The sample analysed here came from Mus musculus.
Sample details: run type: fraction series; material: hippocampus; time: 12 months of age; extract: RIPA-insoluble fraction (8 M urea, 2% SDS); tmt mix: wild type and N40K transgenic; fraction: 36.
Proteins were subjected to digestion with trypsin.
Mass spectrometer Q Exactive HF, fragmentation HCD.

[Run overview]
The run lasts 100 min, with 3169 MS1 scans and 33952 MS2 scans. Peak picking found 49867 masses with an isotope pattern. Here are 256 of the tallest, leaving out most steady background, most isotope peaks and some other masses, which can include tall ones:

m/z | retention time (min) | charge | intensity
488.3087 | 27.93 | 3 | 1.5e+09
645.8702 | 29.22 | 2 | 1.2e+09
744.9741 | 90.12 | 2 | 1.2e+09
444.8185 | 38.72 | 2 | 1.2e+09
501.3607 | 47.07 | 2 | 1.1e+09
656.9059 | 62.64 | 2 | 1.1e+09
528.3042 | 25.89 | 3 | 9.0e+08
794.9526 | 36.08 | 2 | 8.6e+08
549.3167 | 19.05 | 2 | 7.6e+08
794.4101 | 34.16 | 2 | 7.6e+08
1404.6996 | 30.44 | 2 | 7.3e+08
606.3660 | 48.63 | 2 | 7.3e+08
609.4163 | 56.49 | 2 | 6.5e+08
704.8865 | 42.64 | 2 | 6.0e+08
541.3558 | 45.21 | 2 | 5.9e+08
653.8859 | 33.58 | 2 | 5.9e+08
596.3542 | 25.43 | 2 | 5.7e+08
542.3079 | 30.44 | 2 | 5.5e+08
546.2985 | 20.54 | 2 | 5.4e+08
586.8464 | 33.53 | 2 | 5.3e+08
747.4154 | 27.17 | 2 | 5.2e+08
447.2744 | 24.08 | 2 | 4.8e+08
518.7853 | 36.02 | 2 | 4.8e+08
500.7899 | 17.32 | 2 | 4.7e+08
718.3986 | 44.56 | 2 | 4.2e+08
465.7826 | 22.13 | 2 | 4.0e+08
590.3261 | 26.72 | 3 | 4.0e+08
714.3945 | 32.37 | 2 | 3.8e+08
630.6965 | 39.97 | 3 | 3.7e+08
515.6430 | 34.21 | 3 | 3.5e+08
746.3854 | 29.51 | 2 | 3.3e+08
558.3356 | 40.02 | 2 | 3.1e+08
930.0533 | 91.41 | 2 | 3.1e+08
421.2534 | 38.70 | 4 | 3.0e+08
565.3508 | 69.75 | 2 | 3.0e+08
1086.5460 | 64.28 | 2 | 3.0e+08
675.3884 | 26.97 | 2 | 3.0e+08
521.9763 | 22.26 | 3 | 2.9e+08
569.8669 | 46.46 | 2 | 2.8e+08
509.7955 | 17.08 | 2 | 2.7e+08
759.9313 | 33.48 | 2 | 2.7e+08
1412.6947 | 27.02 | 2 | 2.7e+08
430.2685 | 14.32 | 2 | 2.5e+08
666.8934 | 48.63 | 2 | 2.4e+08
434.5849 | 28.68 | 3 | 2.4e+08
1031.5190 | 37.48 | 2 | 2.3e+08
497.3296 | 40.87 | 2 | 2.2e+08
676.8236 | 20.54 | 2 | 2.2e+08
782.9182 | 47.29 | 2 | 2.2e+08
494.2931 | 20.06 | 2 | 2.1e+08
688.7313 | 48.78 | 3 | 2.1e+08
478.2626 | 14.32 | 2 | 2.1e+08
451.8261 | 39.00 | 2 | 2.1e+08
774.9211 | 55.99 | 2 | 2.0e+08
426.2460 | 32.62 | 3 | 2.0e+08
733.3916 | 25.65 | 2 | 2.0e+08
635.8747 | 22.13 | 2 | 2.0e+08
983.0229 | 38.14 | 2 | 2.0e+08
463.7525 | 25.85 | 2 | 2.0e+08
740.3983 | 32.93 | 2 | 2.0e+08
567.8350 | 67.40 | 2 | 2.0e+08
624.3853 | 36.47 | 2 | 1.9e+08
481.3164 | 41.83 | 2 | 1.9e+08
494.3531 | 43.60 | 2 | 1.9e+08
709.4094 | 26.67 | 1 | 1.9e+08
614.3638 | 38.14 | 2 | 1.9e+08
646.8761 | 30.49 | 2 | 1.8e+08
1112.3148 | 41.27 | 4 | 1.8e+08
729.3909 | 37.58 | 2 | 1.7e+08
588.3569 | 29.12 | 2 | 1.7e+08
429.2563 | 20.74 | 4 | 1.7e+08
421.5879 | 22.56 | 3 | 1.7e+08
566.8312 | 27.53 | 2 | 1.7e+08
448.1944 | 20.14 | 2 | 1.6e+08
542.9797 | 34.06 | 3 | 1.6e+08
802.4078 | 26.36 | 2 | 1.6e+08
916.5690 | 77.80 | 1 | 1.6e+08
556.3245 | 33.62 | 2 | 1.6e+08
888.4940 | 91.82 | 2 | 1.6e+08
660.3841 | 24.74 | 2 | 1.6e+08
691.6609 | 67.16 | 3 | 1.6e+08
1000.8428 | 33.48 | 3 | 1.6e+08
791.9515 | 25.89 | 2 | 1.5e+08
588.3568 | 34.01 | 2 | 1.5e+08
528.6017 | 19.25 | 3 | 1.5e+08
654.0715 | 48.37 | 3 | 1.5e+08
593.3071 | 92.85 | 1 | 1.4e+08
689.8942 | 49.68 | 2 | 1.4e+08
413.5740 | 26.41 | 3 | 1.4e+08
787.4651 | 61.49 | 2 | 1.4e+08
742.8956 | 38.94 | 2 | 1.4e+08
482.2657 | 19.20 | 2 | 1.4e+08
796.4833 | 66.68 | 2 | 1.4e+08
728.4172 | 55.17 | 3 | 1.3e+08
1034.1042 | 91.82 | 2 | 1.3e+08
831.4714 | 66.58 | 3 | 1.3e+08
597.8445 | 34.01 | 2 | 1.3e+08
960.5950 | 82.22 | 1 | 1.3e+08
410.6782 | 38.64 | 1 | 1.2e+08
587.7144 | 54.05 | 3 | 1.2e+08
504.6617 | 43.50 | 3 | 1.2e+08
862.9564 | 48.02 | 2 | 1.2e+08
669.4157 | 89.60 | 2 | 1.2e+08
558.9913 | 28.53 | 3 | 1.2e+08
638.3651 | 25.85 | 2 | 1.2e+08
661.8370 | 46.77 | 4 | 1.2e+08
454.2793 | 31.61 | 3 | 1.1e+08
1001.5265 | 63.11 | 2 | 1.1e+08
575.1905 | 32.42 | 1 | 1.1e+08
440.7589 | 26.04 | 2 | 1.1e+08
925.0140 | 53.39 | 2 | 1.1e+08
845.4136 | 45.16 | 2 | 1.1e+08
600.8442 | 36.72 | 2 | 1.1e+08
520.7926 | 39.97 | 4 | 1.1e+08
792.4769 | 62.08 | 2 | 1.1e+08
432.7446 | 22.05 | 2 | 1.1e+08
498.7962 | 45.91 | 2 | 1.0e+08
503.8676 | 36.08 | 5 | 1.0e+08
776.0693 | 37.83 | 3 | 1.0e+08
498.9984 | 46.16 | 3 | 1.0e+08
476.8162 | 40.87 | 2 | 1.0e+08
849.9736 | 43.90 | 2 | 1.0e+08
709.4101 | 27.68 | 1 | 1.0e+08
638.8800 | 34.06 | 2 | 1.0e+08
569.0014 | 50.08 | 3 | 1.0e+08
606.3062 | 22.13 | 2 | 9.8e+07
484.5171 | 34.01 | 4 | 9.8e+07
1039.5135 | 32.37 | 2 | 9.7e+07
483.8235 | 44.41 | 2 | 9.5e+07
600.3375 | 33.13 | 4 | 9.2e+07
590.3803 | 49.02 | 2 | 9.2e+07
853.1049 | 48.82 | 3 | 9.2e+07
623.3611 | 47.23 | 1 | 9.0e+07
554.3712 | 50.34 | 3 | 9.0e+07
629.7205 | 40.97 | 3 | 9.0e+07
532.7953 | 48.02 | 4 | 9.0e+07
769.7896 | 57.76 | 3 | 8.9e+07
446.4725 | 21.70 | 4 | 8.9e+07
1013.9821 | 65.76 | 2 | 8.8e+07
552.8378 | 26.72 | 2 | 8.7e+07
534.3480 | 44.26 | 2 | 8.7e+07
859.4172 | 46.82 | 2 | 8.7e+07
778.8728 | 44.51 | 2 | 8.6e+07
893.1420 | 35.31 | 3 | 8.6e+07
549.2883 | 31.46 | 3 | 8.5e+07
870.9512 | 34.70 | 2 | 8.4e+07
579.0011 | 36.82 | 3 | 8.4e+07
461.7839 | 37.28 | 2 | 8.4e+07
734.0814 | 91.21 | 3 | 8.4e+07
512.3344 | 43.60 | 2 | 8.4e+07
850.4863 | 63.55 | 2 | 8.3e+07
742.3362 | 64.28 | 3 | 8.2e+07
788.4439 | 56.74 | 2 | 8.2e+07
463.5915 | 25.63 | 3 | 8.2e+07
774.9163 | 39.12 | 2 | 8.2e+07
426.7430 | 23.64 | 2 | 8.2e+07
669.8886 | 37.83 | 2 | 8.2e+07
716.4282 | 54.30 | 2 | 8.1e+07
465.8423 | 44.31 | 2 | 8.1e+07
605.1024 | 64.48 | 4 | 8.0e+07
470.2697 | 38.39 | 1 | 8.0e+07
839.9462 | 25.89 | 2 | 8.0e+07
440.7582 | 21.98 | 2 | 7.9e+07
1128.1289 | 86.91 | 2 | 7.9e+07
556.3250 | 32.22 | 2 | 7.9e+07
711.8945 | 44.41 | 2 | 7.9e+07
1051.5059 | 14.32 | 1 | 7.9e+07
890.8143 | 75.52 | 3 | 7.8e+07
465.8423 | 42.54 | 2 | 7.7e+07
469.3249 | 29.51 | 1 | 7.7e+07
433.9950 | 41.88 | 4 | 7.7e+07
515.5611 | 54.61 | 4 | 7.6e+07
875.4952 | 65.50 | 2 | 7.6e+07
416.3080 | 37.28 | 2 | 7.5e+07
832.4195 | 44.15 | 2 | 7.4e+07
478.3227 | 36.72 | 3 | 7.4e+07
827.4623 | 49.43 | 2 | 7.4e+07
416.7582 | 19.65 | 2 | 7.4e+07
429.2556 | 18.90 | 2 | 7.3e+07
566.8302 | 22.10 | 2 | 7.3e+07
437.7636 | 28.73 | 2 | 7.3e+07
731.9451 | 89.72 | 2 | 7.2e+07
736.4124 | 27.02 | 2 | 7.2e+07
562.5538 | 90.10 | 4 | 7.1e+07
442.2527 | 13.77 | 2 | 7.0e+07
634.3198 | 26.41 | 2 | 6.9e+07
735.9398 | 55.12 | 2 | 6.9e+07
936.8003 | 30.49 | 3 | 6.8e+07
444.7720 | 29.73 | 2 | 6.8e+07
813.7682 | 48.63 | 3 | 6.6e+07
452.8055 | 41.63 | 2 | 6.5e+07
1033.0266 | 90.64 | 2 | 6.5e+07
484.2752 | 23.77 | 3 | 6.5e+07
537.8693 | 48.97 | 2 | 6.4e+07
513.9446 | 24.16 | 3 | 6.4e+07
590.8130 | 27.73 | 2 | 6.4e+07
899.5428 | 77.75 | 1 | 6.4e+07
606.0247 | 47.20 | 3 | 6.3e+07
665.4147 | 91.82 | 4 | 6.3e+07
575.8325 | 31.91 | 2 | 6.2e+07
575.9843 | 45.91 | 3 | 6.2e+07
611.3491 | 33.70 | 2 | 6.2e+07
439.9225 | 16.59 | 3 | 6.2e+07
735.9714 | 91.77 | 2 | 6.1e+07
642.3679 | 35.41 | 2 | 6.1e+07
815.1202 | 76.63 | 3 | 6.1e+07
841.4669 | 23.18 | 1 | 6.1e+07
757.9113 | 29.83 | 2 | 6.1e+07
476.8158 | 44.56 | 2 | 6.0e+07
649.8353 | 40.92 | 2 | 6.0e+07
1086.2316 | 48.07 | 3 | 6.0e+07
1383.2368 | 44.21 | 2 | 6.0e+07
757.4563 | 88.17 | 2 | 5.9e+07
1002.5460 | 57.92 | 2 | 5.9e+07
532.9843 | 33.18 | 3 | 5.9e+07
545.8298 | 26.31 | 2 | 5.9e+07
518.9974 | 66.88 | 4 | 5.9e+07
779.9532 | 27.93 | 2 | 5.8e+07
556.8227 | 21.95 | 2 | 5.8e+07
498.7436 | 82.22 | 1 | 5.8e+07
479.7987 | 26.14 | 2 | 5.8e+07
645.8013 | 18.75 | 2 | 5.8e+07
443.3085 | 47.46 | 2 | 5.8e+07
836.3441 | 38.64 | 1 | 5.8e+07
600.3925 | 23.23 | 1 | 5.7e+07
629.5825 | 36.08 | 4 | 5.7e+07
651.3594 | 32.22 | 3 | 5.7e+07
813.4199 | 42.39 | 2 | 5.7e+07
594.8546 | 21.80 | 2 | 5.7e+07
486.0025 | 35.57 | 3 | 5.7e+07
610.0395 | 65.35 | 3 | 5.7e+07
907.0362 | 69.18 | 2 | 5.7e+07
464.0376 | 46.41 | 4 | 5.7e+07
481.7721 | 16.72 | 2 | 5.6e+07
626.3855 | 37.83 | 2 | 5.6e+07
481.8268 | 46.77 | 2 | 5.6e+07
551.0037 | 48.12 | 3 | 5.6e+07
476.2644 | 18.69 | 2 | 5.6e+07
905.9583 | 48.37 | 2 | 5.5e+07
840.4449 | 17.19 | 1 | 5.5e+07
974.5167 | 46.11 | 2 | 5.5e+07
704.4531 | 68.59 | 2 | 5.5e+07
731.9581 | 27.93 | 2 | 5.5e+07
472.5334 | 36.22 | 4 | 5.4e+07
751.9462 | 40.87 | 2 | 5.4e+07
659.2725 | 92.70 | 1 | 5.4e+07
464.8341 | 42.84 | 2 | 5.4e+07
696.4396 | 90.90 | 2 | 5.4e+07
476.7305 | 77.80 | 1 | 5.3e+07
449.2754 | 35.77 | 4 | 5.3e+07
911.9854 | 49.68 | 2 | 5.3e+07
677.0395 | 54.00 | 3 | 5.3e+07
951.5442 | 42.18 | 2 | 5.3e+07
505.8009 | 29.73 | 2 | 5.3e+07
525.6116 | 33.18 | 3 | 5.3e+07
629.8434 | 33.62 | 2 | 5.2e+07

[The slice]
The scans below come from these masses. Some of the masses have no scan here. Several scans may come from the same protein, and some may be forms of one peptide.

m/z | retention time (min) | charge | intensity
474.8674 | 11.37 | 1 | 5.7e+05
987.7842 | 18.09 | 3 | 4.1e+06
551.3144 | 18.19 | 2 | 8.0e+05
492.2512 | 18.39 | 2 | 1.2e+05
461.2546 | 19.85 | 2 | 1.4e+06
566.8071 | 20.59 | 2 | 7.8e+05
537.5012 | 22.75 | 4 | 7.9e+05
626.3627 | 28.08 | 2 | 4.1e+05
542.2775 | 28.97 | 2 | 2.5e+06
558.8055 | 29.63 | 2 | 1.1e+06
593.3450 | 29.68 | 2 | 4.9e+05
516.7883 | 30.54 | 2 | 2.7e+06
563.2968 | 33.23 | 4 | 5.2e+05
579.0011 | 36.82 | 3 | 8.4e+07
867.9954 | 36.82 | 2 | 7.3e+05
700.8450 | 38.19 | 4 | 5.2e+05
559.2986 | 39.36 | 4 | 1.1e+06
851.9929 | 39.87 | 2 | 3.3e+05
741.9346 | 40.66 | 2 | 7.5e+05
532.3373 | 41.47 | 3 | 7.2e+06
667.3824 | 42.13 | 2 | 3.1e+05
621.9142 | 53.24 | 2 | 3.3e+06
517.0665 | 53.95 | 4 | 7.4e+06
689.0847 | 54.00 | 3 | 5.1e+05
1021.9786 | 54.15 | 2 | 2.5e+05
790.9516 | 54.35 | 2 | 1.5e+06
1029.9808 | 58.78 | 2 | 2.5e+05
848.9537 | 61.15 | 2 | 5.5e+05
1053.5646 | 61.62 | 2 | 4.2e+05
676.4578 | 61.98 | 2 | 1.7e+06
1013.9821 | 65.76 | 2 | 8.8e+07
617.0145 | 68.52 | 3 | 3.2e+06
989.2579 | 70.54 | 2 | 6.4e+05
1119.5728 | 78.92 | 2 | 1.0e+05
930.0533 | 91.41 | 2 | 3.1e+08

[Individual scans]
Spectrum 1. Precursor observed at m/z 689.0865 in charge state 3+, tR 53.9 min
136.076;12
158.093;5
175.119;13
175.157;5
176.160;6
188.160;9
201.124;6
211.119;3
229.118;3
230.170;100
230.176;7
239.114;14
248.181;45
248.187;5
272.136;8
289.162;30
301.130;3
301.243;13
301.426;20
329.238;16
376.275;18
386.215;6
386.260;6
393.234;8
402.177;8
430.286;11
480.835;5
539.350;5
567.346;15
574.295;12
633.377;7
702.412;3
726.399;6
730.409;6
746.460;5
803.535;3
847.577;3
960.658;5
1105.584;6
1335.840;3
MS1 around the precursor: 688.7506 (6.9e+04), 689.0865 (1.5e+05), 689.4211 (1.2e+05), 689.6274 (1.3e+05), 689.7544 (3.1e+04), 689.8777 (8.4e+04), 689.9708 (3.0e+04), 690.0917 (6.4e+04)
Interpreted peaks:
mz,ion
230.17,cleaved tag
376.28,y1
329.24,b1
567.35,b3
301.24,a1
136.08,immonium Y
430.29,b2
402.18,THY internal
1105.58,b7
730.41,b4
539.35,a3
480.84,y4^2+
960.66,y4
702.41,a4
1335.84,y7
847.58,y3
Interpretation: [TMT6plex]-VTHYFIDLNK[TMT6plex]K[TMT6plex], probability 0.99

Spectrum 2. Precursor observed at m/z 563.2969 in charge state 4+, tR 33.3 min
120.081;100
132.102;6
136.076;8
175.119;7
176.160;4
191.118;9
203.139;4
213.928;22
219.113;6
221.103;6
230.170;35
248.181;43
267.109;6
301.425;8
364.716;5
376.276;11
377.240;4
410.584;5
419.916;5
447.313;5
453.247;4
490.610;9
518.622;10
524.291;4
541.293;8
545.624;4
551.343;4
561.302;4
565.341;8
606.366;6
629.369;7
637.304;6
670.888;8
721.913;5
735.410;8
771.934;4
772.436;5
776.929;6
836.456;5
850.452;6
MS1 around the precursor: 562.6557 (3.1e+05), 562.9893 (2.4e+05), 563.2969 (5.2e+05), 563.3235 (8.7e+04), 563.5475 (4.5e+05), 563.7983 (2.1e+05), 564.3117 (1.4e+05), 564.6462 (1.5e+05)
Interpreted peaks:
mz,ion
120.08,immonium F
230.17,cleaved tag
565.34,b5^2+
629.37,b6^2+
132.10,y1
419.92,b6^3+
203.14,y2
545.62,b9^3+
Interpretation: [TMT6plex]-RK[TMT6plex]QEEQM[Oxidation]ETEHFAL, probability 0.90

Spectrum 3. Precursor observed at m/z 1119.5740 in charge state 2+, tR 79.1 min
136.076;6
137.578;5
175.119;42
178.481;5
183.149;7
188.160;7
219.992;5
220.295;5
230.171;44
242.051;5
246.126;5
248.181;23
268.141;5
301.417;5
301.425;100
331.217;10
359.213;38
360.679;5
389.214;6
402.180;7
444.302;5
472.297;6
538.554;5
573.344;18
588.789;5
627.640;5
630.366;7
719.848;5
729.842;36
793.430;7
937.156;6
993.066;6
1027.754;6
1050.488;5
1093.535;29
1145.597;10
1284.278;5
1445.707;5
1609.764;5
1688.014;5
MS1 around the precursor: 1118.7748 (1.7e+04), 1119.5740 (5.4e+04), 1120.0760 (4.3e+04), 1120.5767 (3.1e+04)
Interpreted peaks:
mz,ion
230.17,cleaved tag
175.12,y1
359.21,b1
1093.54,b8
573.34,b3
331.22,a1
1145.60,y9
402.18,C[Carbamidomethyl]LQ internal
630.37,b4
793.43,b5
472.30,b2
136.08,immonium Y
389.21,y3
1445.71,y12
444.30,a2
Interpretation: [TMT6plex]-ELTGYNADLIC[Carbamidomethyl]LQEVDR, probability 0.99

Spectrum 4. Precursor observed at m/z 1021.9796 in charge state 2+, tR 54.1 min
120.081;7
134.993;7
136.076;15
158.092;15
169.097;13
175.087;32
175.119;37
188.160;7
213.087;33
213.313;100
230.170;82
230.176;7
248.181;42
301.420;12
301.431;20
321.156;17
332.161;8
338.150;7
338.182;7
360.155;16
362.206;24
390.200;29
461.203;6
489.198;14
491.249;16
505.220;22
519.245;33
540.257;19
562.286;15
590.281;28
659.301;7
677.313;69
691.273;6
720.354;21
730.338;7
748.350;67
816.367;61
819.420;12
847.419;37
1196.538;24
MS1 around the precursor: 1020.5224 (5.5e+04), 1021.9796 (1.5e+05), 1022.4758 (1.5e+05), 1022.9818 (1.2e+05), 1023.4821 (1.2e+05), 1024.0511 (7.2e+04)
Interpreted peaks:
mz,ion
230.17,cleaved tag
677.31,b4
748.35,b5
816.37,y5
847.42,b6
175.12,y1
519.25,b2
213.09,PD internal
390.20,b1
590.28,b3
1196.54,y9
362.21,a1
720.35,a5
540.26,y3
321.16,y2-NH3
491.25,a2
360.16,PDF internal
136.08,immonium Y
562.29,a3
158.09,y1-NH3
489.20,PDFE internal
169.10,PA internal
819.42,a6
120.08,immonium F
730.34,b5-H2O
338.18,y2
659.30,b4-H2O
691.27,PDFEW[Oxidation] internal
Interpretation: [TMT6plex]-C[Carbamidomethyl]EASAVPAPDFEW[Oxidation]YR, probability 0.90

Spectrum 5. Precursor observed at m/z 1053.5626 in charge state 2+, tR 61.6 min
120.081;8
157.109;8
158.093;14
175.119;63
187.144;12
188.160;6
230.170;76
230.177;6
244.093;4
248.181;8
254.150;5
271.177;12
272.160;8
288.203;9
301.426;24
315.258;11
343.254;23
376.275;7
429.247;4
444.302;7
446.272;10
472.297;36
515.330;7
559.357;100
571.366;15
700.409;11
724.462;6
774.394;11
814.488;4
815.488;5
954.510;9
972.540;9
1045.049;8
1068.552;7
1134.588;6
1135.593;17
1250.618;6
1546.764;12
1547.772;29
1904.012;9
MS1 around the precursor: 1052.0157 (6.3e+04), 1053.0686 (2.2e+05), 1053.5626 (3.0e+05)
Interpreted peaks:
mz,ion
559.36,y5
230.17,cleaved tag
175.12,y1
472.30,b2
1547.77,b11 iso1
343.25,b1
1135.59,y10 iso1
571.37,b3
158.09,y1-NH3
1546.76,b11
271.18,y2-NH3
315.26,a1
700.41,b4
446.27,y4
288.20,y2
954.51,b6-NH3
120.08,immonium F
272.16,LGT internal
157.11,y1-H2O
1068.55,b7-NH3
444.30,a2
1134.59,y10
254.15,LGT-H2O internal
244.09,QD internal
429.25,y4-NH3
Interpretation: [TMT6plex]-LEVERDNFAQDLGTLR with an M+1 precursor, probability 0.45; alternatively [TMT6plex]-LEVERDNFAQ[Deamidated]DLGTLR, probability 0.40

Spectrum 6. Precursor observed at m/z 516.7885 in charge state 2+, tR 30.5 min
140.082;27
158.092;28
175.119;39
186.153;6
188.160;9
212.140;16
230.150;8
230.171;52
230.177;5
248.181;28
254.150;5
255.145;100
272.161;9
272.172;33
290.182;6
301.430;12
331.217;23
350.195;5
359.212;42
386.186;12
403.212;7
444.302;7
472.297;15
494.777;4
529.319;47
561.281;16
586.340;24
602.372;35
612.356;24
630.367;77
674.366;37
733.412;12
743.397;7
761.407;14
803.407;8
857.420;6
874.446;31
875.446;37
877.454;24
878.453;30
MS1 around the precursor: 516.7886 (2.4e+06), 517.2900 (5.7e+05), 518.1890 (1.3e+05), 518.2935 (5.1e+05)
Interpreted peaks:
mz,ion
255.15,y2-NH3
630.37,b4
230.17,cleaved tag
529.32,b3
359.21,b1
175.12,y1
674.37,y6
602.37,a4
272.17,y2
158.09,y1-NH3
612.36,b4-H2O
331.22,a1
561.28,y5
472.30,b2
761.41,b5
733.41,a5
386.19,y3-NH3
272.16,LGT internal
444.30,a2
743.40,b5-H2O
403.21,y3
254.15,LGT-H2O internal
Interpretation: [TMT6plex]-Q[Deamidated]LGTMPR, probability 0.99

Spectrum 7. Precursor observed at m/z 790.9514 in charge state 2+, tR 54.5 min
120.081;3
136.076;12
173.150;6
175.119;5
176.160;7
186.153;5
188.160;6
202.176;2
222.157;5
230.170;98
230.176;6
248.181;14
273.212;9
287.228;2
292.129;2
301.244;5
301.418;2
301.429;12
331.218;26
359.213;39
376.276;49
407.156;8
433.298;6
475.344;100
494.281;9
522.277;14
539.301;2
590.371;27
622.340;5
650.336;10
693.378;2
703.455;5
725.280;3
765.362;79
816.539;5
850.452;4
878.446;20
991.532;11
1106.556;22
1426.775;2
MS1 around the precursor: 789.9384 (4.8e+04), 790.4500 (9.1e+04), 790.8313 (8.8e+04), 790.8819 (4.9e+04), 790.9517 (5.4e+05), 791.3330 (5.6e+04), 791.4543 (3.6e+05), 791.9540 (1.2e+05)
Interpreted peaks:
mz,ion
475.34,y2
230.17,cleaved tag
765.36,b4
376.28,y1
359.21,b1
590.37,y3
331.22,a1
1106.56,b7
878.45,b5
522.28,b2
136.08,immonium Y
991.53,b6
650.34,b3
494.28,a2
407.16,YQD internal
816.54,y5
703.46,y4
622.34,a3
850.45,a5
292.13,YQ internal
Interpretation: [TMT6plex]-EYQDLLN[Deamidated]VK[TMT6plex], probability 0.99

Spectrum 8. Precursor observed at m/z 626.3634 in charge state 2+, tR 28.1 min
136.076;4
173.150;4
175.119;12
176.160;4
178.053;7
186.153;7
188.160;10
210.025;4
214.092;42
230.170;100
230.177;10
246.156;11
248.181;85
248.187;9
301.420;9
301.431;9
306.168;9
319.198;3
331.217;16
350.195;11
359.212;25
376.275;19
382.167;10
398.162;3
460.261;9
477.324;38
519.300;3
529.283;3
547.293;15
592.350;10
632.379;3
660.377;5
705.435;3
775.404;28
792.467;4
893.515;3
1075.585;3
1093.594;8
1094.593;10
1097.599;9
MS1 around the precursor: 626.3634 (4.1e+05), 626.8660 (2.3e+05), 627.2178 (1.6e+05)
Interpreted peaks:
mz,ion
230.17,cleaved tag
477.32,y2
775.40,b5
359.21,b1
376.28,y1
331.22,a1
547.29,b3
592.35,y3
460.26,b2
660.38,b4
792.47,y5
893.52,y6
632.38,a4
529.28,b3-H2O
519.30,a3
705.44,y4
Interpretation: [TMT6plex]-ETSLDTK[TMT6plex], probability 0.99

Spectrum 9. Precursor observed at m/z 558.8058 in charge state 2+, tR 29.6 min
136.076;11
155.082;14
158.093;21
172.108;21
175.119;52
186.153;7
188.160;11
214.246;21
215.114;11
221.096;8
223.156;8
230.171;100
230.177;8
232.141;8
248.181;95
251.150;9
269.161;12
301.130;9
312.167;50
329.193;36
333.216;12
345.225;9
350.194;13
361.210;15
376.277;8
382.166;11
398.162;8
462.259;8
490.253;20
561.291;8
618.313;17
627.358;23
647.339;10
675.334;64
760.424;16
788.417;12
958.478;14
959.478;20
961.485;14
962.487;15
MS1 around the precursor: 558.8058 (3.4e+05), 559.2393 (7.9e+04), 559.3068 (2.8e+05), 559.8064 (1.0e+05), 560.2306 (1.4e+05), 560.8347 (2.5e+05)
Interpreted peaks:
mz,ion
230.17,cleaved tag
675.33,b5
175.12,y1
312.17,y3-NH3
329.19,y3
627.36,y7
158.09,y1-NH3
490.25,b2
618.31,b4
760.42,a6
361.21,b1
155.08,PG internal
333.22,a1
788.42,b6
215.11,y2-NH3
647.34,a5
232.14,y2
561.29,b3
462.26,a2
Interpretation: [TMT6plex]-MEAGGIPGR, probability 0.99

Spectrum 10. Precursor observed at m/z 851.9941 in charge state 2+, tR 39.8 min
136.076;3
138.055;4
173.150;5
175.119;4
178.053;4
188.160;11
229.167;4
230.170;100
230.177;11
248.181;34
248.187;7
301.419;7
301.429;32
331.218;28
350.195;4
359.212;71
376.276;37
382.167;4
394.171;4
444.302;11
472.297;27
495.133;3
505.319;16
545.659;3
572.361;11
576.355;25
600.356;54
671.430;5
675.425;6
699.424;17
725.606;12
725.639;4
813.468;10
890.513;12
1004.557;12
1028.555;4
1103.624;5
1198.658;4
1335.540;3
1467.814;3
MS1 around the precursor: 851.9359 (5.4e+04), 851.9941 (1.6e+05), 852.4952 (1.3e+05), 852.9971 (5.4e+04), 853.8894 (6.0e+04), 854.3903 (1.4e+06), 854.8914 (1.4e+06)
Interpreted peaks:
mz,ion
230.17,cleaved tag
359.21,b1
600.36,b3
376.28,y1
331.22,a1
472.30,b2
576.36,y3
699.42,b4
505.32,y2
890.51,y7
1004.56,y8
572.36,a3
444.30,a2
813.47,b5
675.43,y4
1103.62,y9
671.43,a4
1028.56,b8
1198.66,b10
Interpretation: [TMT6plex]-EIQVNGGTVAEK[TMT6plex], probability 0.99

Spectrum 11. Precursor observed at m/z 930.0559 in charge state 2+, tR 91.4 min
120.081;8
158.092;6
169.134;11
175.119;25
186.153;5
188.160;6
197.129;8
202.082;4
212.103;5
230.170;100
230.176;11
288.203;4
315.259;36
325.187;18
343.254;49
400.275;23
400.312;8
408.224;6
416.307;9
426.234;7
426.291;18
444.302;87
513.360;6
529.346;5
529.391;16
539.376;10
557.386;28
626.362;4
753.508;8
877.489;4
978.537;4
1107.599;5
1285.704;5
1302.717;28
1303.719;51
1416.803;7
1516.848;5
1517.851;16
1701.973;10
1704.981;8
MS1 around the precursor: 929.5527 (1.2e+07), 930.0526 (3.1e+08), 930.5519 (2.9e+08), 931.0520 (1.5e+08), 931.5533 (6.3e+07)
Interpreted peaks:
mz,ion
230.17,cleaved tag
444.30,b2
343.25,b1
315.26,a1
1302.72,y11
557.39,b3
175.12,y1
325.19,PVQ internal
426.29,b2-H2O
529.39,a3
169.13,PV-CO internal
539.38,b3-H2O
416.31,a2
197.13,PV internal
753.51,b5
120.08,immonium F
426.23,PVQT internal
158.09,y1-NH3
1516.85,y13
529.35,y4
978.54,y8
877.49,y7
288.20,y2
626.36,y5-NH3
202.08,SN internal
Interpretation: [TMT6plex]-ITIPVQTFSNLQIR, probability 0.99

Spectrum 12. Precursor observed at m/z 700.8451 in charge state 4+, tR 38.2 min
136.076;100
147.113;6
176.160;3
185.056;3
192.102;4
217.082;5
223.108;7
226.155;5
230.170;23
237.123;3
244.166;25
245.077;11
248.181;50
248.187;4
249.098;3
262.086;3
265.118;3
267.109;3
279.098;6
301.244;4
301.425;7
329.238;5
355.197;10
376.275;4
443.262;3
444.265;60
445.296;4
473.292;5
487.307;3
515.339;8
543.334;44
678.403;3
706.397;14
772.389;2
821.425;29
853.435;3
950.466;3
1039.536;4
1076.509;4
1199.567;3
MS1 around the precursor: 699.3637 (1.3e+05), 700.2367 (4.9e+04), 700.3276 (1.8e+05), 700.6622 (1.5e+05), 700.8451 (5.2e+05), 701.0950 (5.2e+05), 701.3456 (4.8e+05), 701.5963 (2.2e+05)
Interpreted peaks:
mz,ion
136.08,immonium Y
444.27,b2
543.33,b3
821.43,b5
230.17,cleaved tag
706.40,b4
245.08,DE internal
515.34,a3
279.10,YD internal
329.24,b1
217.08,DE-CO internal
301.24,a1
376.28,y1
1076.51,b8-H2O
237.12,YT-CO internal
262.09,TC[Carbamidomethyl] internal
265.12,YT internal
678.40,a4
267.11,HE internal
950.47,b6
249.10,HE-H2O internal
772.39,y11^2+
Interpretation: [TMT6plex]-VDVYDEGSYTC[Carbamidomethyl]SVQTQHEPK[TMT6plex], probability 0.90

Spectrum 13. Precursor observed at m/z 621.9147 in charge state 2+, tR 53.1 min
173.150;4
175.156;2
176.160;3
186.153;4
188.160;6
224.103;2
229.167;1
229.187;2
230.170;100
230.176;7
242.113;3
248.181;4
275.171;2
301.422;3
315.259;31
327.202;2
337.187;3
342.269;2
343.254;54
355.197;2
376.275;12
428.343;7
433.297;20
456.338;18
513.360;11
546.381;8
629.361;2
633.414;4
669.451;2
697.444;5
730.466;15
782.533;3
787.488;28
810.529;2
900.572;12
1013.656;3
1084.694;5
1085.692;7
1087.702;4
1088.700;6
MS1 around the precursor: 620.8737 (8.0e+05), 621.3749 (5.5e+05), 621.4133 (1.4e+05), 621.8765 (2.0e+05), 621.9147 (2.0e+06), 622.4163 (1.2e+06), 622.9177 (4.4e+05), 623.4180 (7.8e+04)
Interpreted peaks:
mz,ion
230.17,cleaved tag
343.25,b1
315.26,a1
787.49,y6
433.30,y2
456.34,b2
730.47,y5
900.57,y7
376.28,y1
513.36,b3
546.38,y3
428.34,a2
697.44,b5
633.41,y4
782.53,a6
242.11,GPS internal
810.53,b6
669.45,a5
224.10,GPS-H2O internal
355.20,IGPS internal
Interpretation: [TMT6plex]-LIGPSLGK[TMT6plex], probability 0.99

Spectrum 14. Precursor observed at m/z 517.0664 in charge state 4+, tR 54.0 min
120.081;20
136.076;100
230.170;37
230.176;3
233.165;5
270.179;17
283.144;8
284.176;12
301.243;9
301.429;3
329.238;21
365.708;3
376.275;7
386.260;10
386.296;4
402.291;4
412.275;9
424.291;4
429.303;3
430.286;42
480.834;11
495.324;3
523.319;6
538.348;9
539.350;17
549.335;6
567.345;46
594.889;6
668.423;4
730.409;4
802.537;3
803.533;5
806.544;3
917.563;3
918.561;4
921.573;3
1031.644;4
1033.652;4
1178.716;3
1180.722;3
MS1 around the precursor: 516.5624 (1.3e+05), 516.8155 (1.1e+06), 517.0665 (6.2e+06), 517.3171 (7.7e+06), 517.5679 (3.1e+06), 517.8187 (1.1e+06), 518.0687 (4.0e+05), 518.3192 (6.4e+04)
The same neutral mass as scan 1, in a different charge state and at about the same time. Recurring here: that scan's b1, b2, b3, b4, y1 and y4^2+.
Interpreted peaks:
mz,ion
136.08,immonium Y
567.35,b3
430.29,b2
230.17,cleaved tag
329.24,b1
120.08,immonium F
539.35,a3
284.18,b3^2+
480.83,y4^2+
301.24,a1
412.28,b2-H2O
538.35,y5^2+
376.28,y1
549.34,b3-H2O
594.89,y6^2+
424.29,y3^2+
730.41,b4
668.42,y7^2+
402.29,a2
365.71,b4^2+
Interpretation: [TMT6plex]-VTHYFIDLNK[TMT6plex]K[TMT6plex], probability 0.99

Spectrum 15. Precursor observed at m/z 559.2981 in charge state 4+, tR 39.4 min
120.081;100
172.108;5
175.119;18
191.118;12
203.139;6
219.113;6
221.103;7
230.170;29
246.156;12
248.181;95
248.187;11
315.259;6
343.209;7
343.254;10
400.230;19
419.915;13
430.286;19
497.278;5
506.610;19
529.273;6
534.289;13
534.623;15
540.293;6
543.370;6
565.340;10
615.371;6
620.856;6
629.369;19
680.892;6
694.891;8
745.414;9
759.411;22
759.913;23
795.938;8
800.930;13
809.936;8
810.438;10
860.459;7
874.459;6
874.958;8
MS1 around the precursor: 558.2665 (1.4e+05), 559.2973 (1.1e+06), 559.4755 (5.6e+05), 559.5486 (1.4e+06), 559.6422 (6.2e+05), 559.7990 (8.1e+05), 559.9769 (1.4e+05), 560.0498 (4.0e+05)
Relative to scan 2, this peptide measures about 16.00 Da lighter. Shared peaks include that scan's b5^2+, b6^2+, b6^3+ and y2. Shifted by that mass, divided by the ion's charge: scan 2's b9^3+ to 540.29.
Interpreted peaks:
mz,ion
120.08,immonium F
230.17,cleaved tag
759.91,b8^2+ iso1
759.41,b8^2+
629.37,b6^2+
506.61,b8^3+
419.92,b6^3+
800.93,b9-H2O^2+
565.34,b5^2+
810.44,b9^2+ iso1
694.89,b7^2+
809.94,b9^2+
874.96,b10^2+ iso1
540.29,b9^3+
874.46,b10^2+
203.14,y2
620.86,b6-NH3^2+
Interpretation: [TMT6plex]-RK[TMT6plex]QEEQMETEHFAL, probability 0.98

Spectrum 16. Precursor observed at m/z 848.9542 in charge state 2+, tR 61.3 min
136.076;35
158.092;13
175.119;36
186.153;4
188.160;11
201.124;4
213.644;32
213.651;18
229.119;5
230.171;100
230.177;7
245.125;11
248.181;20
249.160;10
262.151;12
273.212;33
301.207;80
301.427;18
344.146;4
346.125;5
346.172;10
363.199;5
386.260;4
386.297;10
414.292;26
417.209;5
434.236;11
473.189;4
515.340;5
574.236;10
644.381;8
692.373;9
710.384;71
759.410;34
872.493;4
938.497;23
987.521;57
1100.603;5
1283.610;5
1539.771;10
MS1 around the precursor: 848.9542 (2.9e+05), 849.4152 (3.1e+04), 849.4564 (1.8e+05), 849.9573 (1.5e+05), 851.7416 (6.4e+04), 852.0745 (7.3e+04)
Interpreted peaks:
mz,ion
230.17,cleaved tag
301.21,b1
710.38,y6
987.52,b7
175.12,y1
136.08,immonium Y
759.41,b5
273.21,a1
414.29,b2
938.50,y8
158.09,y1-NH3
262.15,y2
245.13,y2-NH3
434.24,y4
346.17,y3-NH3
386.30,a2
692.37,y6-H2O
644.38,b4
515.34,b3
417.21,y4-NH3
1100.60,b8
1283.61,y11
363.20,y3
229.12,DL internal
346.13,TED internal
344.15,DLD internal
473.19,EDLD internal
872.49,b6
201.12,DL-CO internal
Interpretation: [TMT6plex]-AITEDLDLYATSR, probability 0.99

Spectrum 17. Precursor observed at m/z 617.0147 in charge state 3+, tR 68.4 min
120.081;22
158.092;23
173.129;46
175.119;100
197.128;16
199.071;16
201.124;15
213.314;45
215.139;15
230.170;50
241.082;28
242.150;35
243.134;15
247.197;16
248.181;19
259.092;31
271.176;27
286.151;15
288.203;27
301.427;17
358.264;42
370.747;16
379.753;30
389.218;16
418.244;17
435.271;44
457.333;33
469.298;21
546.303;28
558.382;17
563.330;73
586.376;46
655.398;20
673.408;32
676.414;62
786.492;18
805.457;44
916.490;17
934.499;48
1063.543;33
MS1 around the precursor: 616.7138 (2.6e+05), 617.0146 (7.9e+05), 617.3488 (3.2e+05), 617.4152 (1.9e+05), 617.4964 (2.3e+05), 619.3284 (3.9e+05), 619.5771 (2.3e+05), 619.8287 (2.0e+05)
Interpreted peaks:
mz,ion
175.12,y1
563.33,y4
676.41,y5
230.17,cleaved tag
934.50,y7
173.13,SL-CO internal
586.38,b3
435.27,y3
805.46,y6
358.26,b1
242.15,IQ internal
457.33,b2
1063.54,y8
673.41,b4
259.09,EE internal
241.08,EE-H2O internal
546.30,y4-NH3
271.18,y2-NH3
288.20,y2
158.09,y1-NH3
120.08,immonium F
655.40,b4-H2O
786.49,b5
916.49,y7-H2O
558.38,a3
418.24,y3-NH3
389.22,IQF internal
201.12,SL internal
243.13,LE internal
215.14,LE-CO internal
Interpretation: [TMT6plex]-KVESLEEEIQFLR, probability 0.75; alternatively K[TMT6plex]VESLEEEIQFLR, probability 0.20
Too few site-determining ions to place the modification firmly.

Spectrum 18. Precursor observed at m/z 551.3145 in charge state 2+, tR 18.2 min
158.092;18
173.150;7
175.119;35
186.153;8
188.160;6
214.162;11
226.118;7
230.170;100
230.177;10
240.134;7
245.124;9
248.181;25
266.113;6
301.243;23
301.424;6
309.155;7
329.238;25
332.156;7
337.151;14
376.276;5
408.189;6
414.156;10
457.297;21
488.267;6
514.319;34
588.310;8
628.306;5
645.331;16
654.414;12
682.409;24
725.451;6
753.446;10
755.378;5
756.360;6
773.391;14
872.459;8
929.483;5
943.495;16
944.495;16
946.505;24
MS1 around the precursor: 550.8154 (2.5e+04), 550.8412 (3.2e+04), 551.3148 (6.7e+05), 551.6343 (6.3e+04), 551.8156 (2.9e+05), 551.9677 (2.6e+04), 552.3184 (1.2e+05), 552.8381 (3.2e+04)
Interpreted peaks:
mz,ion
230.17,cleaved tag
175.12,y1
514.32,b3
329.24,b1
682.41,b5
301.24,a1
457.30,b2
158.09,y1-NH3
645.33,y7
773.39,y8
654.41,a5
753.45,b6
245.12,y2-NH3
588.31,y6
226.12,GPA internal
332.16,y3-NH3
240.13,PAA internal
756.36,y8-NH3
725.45,a6
628.31,y7-NH3
755.38,y8-H2O
Interpretation: [TMT6plex]-VQGPAASSR, probability 0.99

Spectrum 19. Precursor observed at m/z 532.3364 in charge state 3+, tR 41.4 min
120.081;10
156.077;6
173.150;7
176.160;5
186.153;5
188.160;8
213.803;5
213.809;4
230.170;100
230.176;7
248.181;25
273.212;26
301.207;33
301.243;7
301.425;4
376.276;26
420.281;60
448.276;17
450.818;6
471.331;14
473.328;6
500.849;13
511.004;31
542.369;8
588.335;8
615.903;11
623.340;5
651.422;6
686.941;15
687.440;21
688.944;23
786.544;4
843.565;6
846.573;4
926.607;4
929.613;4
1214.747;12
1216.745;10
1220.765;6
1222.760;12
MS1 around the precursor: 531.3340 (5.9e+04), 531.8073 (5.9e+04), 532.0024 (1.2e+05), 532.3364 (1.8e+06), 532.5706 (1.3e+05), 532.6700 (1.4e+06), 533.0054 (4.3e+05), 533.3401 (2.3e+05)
Interpreted peaks:
mz,ion
230.17,cleaved tag
420.28,a2
301.21,b1
511.00,prec-CH4SO^3+
376.28,y1
273.21,a1
448.28,b2
500.85,y5^2+
120.08,immonium F
588.34,b4-CH4SO
Interpretation: [TMT6plex]-AFM[Oxidation]GPLK[TMT6plex]K[TMT6plex], probability 0.99

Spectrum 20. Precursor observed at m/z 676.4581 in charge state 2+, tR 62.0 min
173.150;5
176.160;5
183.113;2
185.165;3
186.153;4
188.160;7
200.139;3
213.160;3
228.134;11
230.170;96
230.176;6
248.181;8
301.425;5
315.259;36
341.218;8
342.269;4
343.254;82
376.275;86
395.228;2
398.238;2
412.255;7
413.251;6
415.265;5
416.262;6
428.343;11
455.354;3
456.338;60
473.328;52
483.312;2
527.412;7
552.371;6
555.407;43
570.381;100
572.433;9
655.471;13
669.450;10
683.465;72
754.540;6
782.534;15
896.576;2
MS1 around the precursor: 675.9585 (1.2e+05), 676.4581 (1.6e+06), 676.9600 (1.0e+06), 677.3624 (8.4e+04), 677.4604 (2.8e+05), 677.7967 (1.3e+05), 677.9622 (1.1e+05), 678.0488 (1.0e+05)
Interpreted peaks:
mz,ion
570.38,y3
230.17,cleaved tag
376.28,y1
343.25,b1
683.47,b4
456.34,b2
473.33,y2
555.41,b3
315.26,a1
782.53,b5
655.47,a4
428.34,a2
228.13,VQ internal
669.45,y4
341.22,IVQ internal
527.41,a3
754.54,a5
552.37,y3-H2O
185.17,IV-CO internal
213.16,IV internal
200.14,VQ-CO internal
896.58,y6
Interpretation: [TMT6plex]-LIVQVPPK[TMT6plex], probability 0.99

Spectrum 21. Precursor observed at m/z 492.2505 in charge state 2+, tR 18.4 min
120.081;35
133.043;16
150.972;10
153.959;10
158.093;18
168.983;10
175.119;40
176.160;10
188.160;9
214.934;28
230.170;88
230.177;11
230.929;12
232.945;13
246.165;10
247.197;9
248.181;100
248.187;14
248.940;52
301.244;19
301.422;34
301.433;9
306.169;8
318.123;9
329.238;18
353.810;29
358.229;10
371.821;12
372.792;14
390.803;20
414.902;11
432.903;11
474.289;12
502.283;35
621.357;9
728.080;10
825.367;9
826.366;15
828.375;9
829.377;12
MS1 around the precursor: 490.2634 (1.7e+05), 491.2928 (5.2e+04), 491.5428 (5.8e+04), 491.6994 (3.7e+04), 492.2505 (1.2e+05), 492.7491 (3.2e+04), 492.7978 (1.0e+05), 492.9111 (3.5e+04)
Interpreted peaks:
mz,ion
230.17,cleaved tag
175.12,y1
120.08,immonium F
502.28,b4
158.09,y1-NH3
133.04,immonium C(cam)
474.29,a4
358.23,b2
Interpretation: [TMT6plex]-AGGSC[Carbamidomethyl]FR, probability 0.90

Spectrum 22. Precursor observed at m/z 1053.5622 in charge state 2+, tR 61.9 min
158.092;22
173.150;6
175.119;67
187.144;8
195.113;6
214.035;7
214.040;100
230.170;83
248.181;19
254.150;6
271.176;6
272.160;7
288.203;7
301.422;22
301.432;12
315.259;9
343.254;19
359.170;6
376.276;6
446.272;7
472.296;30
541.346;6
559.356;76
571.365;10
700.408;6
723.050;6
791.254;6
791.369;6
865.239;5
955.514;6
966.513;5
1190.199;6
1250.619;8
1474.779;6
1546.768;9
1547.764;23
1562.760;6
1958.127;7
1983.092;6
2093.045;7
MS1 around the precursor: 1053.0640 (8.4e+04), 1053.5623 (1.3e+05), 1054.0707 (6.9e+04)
Interpreted peaks:
mz,ion
230.17,cleaved tag
559.36,y5
175.12,y1
472.30,b2
1547.76,b11
158.09,y1-NH3
343.25,b1
571.37,b3
315.26,a1
446.27,y4
272.16,LGT internal
288.20,y2
271.18,y2-NH3
254.15,LGT-H2O internal
541.35,y5-H2O
700.41,b4
Interpretation: [TMT6plex]-LEVERDNFAQ[Deamidated]DLGTLR, probability 0.45; alternatively [TMT6plex]-LEVERDNFAQDLGTLR with an M+1 precursor, probability 0.40; alternatively [TMT6plex]-LEVERDN[Deamidated]FAQDLGTLR, probability 0.05

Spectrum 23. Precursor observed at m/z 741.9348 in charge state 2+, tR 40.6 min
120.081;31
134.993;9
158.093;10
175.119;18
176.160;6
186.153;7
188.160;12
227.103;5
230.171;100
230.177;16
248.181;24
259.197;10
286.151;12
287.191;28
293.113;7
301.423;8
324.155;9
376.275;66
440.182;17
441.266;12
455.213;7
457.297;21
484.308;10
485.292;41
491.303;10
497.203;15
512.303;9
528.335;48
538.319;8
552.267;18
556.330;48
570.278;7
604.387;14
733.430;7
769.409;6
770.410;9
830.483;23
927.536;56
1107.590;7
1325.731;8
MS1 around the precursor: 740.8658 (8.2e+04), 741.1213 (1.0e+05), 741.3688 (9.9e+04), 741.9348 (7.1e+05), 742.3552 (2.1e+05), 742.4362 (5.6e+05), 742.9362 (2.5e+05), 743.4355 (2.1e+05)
Interpreted peaks:
mz,ion
230.17,cleaved tag
376.28,y1
927.54,y6
528.34,a4
556.33,b4
485.29,b3
287.19,b1
830.48,y5
457.30,a3
552.27,PPELD internal
604.39,y3
491.30,y2
259.20,a1
324.16,PPE internal
538.32,b4-H2O
455.21,PELD internal
1107.59,b9
733.43,y4
227.10,PE internal
Interpretation: [TMT6plex]-GPTAPPELDK[TMT6plex], probability 0.99

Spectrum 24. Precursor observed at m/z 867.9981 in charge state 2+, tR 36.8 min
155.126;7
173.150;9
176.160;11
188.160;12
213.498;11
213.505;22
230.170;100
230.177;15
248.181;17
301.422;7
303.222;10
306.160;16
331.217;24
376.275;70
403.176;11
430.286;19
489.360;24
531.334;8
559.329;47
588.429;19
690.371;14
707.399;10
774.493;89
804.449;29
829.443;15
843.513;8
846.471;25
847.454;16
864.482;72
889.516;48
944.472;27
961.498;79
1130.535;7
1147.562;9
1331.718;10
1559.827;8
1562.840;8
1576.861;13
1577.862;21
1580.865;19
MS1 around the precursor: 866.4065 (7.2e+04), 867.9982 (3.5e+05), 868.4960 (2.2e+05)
Interpreted peaks:
mz,ion
230.17,cleaved tag
774.49,y5
961.50,b6
376.28,y1
889.52,y6
559.33,b3
944.47,b6-NH3
846.47,b5
331.22,b1
489.36,y2
588.43,y3
430.29,b2
829.44,b5-NH3
690.37,b4
403.18,MRD internal
303.22,a1
1147.56,b8
531.33,a3
1130.54,b8-NH3
Interpretation: [TMT6plex]-TVEMRDGEVIK[TMT6plex], probability 0.99

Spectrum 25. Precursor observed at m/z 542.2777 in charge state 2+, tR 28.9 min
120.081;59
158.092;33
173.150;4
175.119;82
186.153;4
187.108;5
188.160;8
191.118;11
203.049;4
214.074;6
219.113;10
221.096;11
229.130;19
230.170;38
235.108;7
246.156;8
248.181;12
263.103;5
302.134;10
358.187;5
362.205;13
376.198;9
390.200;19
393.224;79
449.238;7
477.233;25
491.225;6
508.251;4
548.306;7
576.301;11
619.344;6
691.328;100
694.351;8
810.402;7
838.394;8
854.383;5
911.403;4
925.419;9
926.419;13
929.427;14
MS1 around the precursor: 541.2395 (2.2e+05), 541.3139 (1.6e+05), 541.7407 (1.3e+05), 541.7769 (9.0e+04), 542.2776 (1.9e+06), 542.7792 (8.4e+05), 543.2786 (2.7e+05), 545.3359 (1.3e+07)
Interpreted peaks:
mz,ion
691.33,b4
175.12,y1
393.22,y3
120.08,immonium F
230.17,cleaved tag
158.09,y1-NH3
477.23,b2
229.13,y2-NH3
390.20,b1
362.21,a1
576.30,b3
191.12,FA-CO internal
219.11,FA internal
302.13,SVD internal
376.20,y3-NH3
694.35,y6
246.16,y2
838.39,b5
235.11,DF-CO internal
810.40,a5
548.31,a3
449.24,a2
491.23,y4-NH3
263.10,DF internal
187.11,SV internal
508.25,y4
Interpretation: [TMT6plex]-C[Carbamidomethyl]SVDFAR, probability 0.99

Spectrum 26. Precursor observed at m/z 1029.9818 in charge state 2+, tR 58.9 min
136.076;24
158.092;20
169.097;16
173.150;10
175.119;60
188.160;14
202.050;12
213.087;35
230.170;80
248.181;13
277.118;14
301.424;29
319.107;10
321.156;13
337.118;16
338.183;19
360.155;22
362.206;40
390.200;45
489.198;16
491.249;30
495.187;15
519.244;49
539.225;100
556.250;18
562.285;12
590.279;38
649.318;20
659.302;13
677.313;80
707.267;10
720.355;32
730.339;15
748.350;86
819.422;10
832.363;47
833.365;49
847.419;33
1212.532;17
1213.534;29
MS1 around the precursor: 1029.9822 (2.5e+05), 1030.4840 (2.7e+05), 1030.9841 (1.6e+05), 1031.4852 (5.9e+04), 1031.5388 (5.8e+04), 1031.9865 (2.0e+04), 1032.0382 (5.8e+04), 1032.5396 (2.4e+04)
Relative to scan 4, this peptide measures about 16.00 Da heavier. Recurring here: scan 4's b1, b2, b3, b4, b5, b6, y1 and y2. Moved by the same mass: that scan's y3 to 556.25, y5 to 832.36, y9 to 1212.53.
Interpreted peaks:
mz,ion
539.23,y3-NH3
748.35,b5
677.31,b4
230.17,cleaved tag
175.12,y1
833.37,y5 iso1
519.24,b2
832.36,y5
390.20,b1
362.21,a1
590.28,b3
213.09,PD internal
847.42,b6
720.36,a5
491.25,a2
136.08,immonium Y
360.16,PDF internal
158.09,y1-NH3
649.32,a4
338.18,y2
556.25,y3
1212.53,y9
169.10,PA internal
489.20,PDFE internal
495.19,FEW[Dioxidation] internal
730.34,b5-H2O
277.12,FE internal
659.30,b4-H2O
321.16,y2-NH3
562.29,a3
819.42,a6
707.27,PDFEW[Dioxidation] internal
Interpretation: [TMT6plex]-C[Carbamidomethyl]EASAVPAPDFEW[Dioxidation]YR, probability 0.90

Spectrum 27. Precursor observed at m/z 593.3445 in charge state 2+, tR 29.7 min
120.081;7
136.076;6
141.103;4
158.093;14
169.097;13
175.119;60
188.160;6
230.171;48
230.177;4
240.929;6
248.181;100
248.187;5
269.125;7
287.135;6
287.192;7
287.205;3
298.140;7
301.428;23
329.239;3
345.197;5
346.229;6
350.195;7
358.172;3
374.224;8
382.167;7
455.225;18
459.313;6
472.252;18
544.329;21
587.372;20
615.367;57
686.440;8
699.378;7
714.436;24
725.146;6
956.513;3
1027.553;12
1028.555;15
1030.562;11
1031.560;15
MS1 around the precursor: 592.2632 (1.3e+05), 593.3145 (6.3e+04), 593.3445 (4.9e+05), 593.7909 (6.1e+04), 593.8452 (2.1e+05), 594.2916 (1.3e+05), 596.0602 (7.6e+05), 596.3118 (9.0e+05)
Interpreted peaks:
mz,ion
175.12,y1
615.37,b5
230.17,cleaved tag
714.44,b6
544.33,b4
587.37,a5
472.25,y4
455.23,y4-NH3
158.09,y1-NH3
169.10,PA internal
374.22,b2
686.44,a6
699.38,y7
287.19,b1
298.14,PAE internal
350.20,y7^2+
346.23,a2
459.31,a3
287.14,y2-NH3
141.10,PA-CO internal
358.17,y3-NH3
Interpretation: [TMT6plex]-GSLGAVPAER, probability 0.99

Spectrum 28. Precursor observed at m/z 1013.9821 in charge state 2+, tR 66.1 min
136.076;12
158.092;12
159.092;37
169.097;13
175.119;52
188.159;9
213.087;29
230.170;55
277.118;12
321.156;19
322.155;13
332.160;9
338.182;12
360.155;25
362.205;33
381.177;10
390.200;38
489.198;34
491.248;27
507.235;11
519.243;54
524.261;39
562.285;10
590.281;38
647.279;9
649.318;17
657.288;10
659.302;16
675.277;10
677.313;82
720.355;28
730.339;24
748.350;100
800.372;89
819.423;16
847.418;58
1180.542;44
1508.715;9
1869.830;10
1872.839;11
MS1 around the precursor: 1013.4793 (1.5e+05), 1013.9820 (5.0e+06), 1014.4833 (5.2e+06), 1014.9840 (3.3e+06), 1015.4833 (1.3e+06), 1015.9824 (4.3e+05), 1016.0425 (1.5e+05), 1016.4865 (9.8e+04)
Relative to scan 4, the neutral mass is about 16.00 Da lighter. Shared peaks include that scan's b1, b2, b3, b4, b5, b6, y1 and y2. Shifted by that mass: scan 4's y3 to 524.26, y5 to 800.37, y9 to 1180.54.
Interpreted peaks:
mz,ion
748.35,b5
800.37,y5
677.31,b4
847.42,b6
230.17,cleaved tag
519.24,b2
175.12,y1
1180.54,y9
524.26,y3
590.28,b3
390.20,b1
159.09,immonium W
489.20,PDFE internal
362.21,a1
213.09,PD internal
720.36,a5
491.25,a2
360.16,PDF internal
730.34,b5-H2O
321.16,y2-NH3
649.32,a4
659.30,b4-H2O
819.42,a6
169.10,PA internal
158.09,y1-NH3
136.08,immonium Y
338.18,y2
277.12,FE internal
507.24,y3-NH3
675.28,PDFEW internal
381.18,PAPD internal
657.29,PAPDFE internal
562.29,a3
1508.72,y13
Interpretation: [TMT6plex]-C[Carbamidomethyl]EASAVPAPDFEWYR, probability 0.99

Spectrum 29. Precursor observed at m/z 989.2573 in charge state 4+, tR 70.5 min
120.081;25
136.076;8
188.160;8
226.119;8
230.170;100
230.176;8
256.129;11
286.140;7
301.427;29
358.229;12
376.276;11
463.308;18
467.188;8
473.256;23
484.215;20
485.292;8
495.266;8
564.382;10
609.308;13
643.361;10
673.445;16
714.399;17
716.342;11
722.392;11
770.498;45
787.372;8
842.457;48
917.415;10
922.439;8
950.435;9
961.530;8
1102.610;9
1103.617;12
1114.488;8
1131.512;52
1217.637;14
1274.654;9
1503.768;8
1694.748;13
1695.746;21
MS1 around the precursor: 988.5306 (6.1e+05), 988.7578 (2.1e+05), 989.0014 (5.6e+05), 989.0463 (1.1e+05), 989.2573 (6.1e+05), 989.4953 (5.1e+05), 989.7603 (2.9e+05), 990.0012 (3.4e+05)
Interpreted peaks:
mz,ion
230.17,cleaved tag
1131.51,b8
770.50,y5
120.08,immonium F
473.26,b2
484.22,DPRD internal
463.31,y2
673.45,y4
358.23,b1
716.34,b4
376.28,y1
917.42,b6
564.38,y6^2+
950.44,b15-H2O^2+
226.12,PQ internal
1114.49,b8-NH3
136.08,immonium Y
Interpretation: [TMT6plex]-QDNESNVDPRDDVFGYPQQFEDK[TMT6plex]PPLSK[TMT6plex] with an M+2 precursor, probability 0.85

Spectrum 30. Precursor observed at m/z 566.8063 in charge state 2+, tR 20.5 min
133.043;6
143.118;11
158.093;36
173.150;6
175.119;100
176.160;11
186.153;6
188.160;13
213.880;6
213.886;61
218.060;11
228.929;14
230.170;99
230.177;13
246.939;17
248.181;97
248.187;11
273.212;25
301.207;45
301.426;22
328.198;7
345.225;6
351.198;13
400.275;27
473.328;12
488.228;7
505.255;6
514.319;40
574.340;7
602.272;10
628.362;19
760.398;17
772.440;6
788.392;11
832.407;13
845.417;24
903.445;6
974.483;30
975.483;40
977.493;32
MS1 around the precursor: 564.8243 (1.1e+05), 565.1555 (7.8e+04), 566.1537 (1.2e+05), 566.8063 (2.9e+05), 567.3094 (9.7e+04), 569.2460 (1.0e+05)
Interpreted peaks:
mz,ion
175.12,y1
230.17,cleaved tag
301.21,b1
514.32,b3
158.09,y1-NH3
400.28,b2
273.21,a1
845.42,b6
628.36,b4
760.40,a5
832.41,y7
788.39,b5
602.27,y5-NH3
488.23,y4-NH3
328.20,y3-NH3
345.23,y3
133.04,immonium C(cam)
505.26,y4
Interpretation: [TMT6plex]-AVNNC[Carbamidomethyl]GLR, probability 0.99

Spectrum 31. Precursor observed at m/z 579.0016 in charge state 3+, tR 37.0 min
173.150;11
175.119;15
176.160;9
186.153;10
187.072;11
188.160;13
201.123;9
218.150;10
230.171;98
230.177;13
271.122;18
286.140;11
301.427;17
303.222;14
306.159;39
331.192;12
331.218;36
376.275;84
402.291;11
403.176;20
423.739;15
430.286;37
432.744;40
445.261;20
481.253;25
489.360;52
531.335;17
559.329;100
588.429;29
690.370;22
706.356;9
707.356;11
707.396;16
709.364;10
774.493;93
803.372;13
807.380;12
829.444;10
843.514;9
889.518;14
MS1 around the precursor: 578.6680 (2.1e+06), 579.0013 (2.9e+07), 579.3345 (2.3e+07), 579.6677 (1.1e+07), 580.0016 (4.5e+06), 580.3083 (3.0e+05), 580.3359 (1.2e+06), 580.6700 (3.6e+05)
Same neutral mass as scan 24, at another charge and at about the same time. The peaks in common include scan 24's b2, b3, b4, y1, y2, y3, y5 and y6.
Interpreted peaks:
mz,ion
559.33,b3
230.17,cleaved tag
774.49,y5
376.28,y1
489.36,y2
430.29,b2
331.22,b1
588.43,y3
481.25,b6^2+
690.37,b4
403.18,MRD internal
445.26,y6^2+
531.34,a3
423.74,b5^2+
303.22,a1
889.52,y6
286.14,GEV internal
402.29,a2
187.07,GE internal
829.44,b5-NH3
Interpretation: [TMT6plex]-TVEMRDGEVIK[TMT6plex], probability 0.99

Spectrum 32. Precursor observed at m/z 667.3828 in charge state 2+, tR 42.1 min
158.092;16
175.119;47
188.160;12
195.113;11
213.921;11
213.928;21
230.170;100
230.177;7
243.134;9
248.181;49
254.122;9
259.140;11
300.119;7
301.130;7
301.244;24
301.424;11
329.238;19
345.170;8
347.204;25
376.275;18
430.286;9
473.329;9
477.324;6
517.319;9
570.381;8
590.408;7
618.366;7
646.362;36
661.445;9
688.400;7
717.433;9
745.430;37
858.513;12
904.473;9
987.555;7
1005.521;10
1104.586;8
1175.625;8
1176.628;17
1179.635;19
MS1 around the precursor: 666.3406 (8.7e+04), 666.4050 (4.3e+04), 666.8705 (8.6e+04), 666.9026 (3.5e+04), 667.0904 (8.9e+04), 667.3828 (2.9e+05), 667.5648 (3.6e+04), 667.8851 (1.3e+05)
Interpreted peaks:
mz,ion
230.17,cleaved tag
175.12,y1
745.43,b5
646.36,b4
347.20,y3
301.24,a1
329.24,b1
158.09,y1-NH3
858.51,b6
259.14,y2-NH3
1005.52,y9
717.43,a5
430.29,b2
243.13,LE internal
517.32,b3
904.47,y8
688.40,y6
987.56,b7
618.37,a4
Interpretation: [TMT6plex]-VTSEVLEATR, probability 0.99

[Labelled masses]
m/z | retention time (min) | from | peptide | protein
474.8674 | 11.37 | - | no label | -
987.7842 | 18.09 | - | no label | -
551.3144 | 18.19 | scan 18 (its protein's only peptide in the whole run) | [TMT6plex]-VQGPAASSR | Fbf1 (rests on one peptide)
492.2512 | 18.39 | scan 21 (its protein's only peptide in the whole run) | [TMT6plex]-AGGSC[Carbamidomethyl]FR | Megf8 (rests on one peptide)
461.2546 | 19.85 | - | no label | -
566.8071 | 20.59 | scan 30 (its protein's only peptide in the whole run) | [TMT6plex]-AVNNC[Carbamidomethyl]GLR | Mtch1 (rests on one peptide)
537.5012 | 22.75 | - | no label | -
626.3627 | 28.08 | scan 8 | [TMT6plex]-ETSLDTK[TMT6plex] | Gfap
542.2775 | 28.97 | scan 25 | [TMT6plex]-C[Carbamidomethyl]SVDFAR | Lta4h
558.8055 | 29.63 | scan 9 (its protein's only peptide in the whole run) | [TMT6plex]-MEAGGIPGR | Adcy3 (rests on one peptide)
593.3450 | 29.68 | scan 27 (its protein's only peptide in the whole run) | [TMT6plex]-GSLGAVPAER | Ptar1 (rests on one peptide)
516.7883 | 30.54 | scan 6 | [TMT6plex]-Q[Deamidated]LGTMPR | Gfap
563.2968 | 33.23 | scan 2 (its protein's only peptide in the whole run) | [TMT6plex]-RK[TMT6plex]QEEQM[Oxidation]ETEHFAL | Psip1 (rests on one peptide)
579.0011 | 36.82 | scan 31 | [TMT6plex]-TVEMRDGEVIK[TMT6plex] | Gfap
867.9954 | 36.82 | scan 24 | [TMT6plex]-TVEMRDGEVIK[TMT6plex] | Gfap
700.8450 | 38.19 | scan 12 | [TMT6plex]-VDVYDEGSYTC[Carbamidomethyl]SVQTQHEPK[TMT6plex] | Lsamp
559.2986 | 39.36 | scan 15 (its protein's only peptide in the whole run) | [TMT6plex]-RK[TMT6plex]QEEQMETEHFAL | Psip1 (rests on one peptide)
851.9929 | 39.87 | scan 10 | [TMT6plex]-EIQVNGGTVAEK[TMT6plex] | Rpl3
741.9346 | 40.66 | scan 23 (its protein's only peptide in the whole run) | [TMT6plex]-GPTAPPELDK[TMT6plex] | Spry4 (rests on one peptide)
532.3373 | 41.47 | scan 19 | [TMT6plex]-AFM[Oxidation]GPLK[TMT6plex]K[TMT6plex] | Rpl3
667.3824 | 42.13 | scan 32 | [TMT6plex]-VTSEVLEATR | Pakap
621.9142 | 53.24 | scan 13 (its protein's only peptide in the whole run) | [TMT6plex]-LIGPSLGK[TMT6plex] | Rab3gap1 (rests on one peptide)
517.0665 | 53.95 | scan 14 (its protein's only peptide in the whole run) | [TMT6plex]-VTHYFIDLNK[TMT6plex]K[TMT6plex] | Phyhip (rests on one peptide)
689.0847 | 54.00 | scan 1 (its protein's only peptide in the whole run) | [TMT6plex]-VTHYFIDLNK[TMT6plex]K[TMT6plex] | Phyhip (rests on one peptide)
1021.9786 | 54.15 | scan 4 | [TMT6plex]-C[Carbamidomethyl]EASAVPAPDFEW[Oxidation]YR | Lsamp
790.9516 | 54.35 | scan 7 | [TMT6plex]-EYQDLLN[Deamidated]VK[TMT6plex] | Gfap (or a close relative)
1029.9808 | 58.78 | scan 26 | [TMT6plex]-C[Carbamidomethyl]EASAVPAPDFEW[Dioxidation]YR | Lsamp
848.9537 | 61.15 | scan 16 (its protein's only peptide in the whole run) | [TMT6plex]-AITEDLDLYATSR | Micu3 (rests on one peptide)
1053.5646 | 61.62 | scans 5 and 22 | [TMT6plex]-LEVERDNFAQ[Deamidated]DLGTLR (modification uncertain) | Gfap
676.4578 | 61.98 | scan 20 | [TMT6plex]-LIVQVPPK[TMT6plex] | Lsamp
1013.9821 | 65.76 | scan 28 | [TMT6plex]-C[Carbamidomethyl]EASAVPAPDFEWYR | Lsamp
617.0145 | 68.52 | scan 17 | [TMT6plex]-KVESLEEEIQFLR (site uncertain) | Gfap
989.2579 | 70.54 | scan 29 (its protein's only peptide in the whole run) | [TMT6plex]-QDNESNVDPRDDVFGYPQQFEDK[TMT6plex]PPLSK[TMT6plex] with an M+2 precursor | Usp9x (rests on one peptide)
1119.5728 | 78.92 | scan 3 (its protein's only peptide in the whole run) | [TMT6plex]-ELTGYNADLIC[Carbamidomethyl]LQEVDR | Pde12 (rests on one peptide)
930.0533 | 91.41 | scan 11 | [TMT6plex]-ITIPVQTFSNLQIR | Gfap

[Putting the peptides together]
- Scans 4, 12, 20, 26 and 28: 3 peptides of Limbic system-associated membrane protein (Lsamp, Q8BLK3). These scans cover residues 101-120, 126-133 and 239-253 of its 341 residues.
- Scans 5, 6, 7, 8, 11, 17, 22, 24 and 31: 7 peptides of Glial fibrillary acidic protein (Gfap, P03995). These scans cover residues 27-33, 134-149, 186-198, 345-353, 374-394 and 409-419 of its 430 residues. 1 of the peptides could also come from a close relative.
- Scans 10 and 19: 2 peptides of Large ribosomal subunit protein uL3 (Rpl3, P27659). These scans cover residues 182-193 and 387-394 of its 403 residues.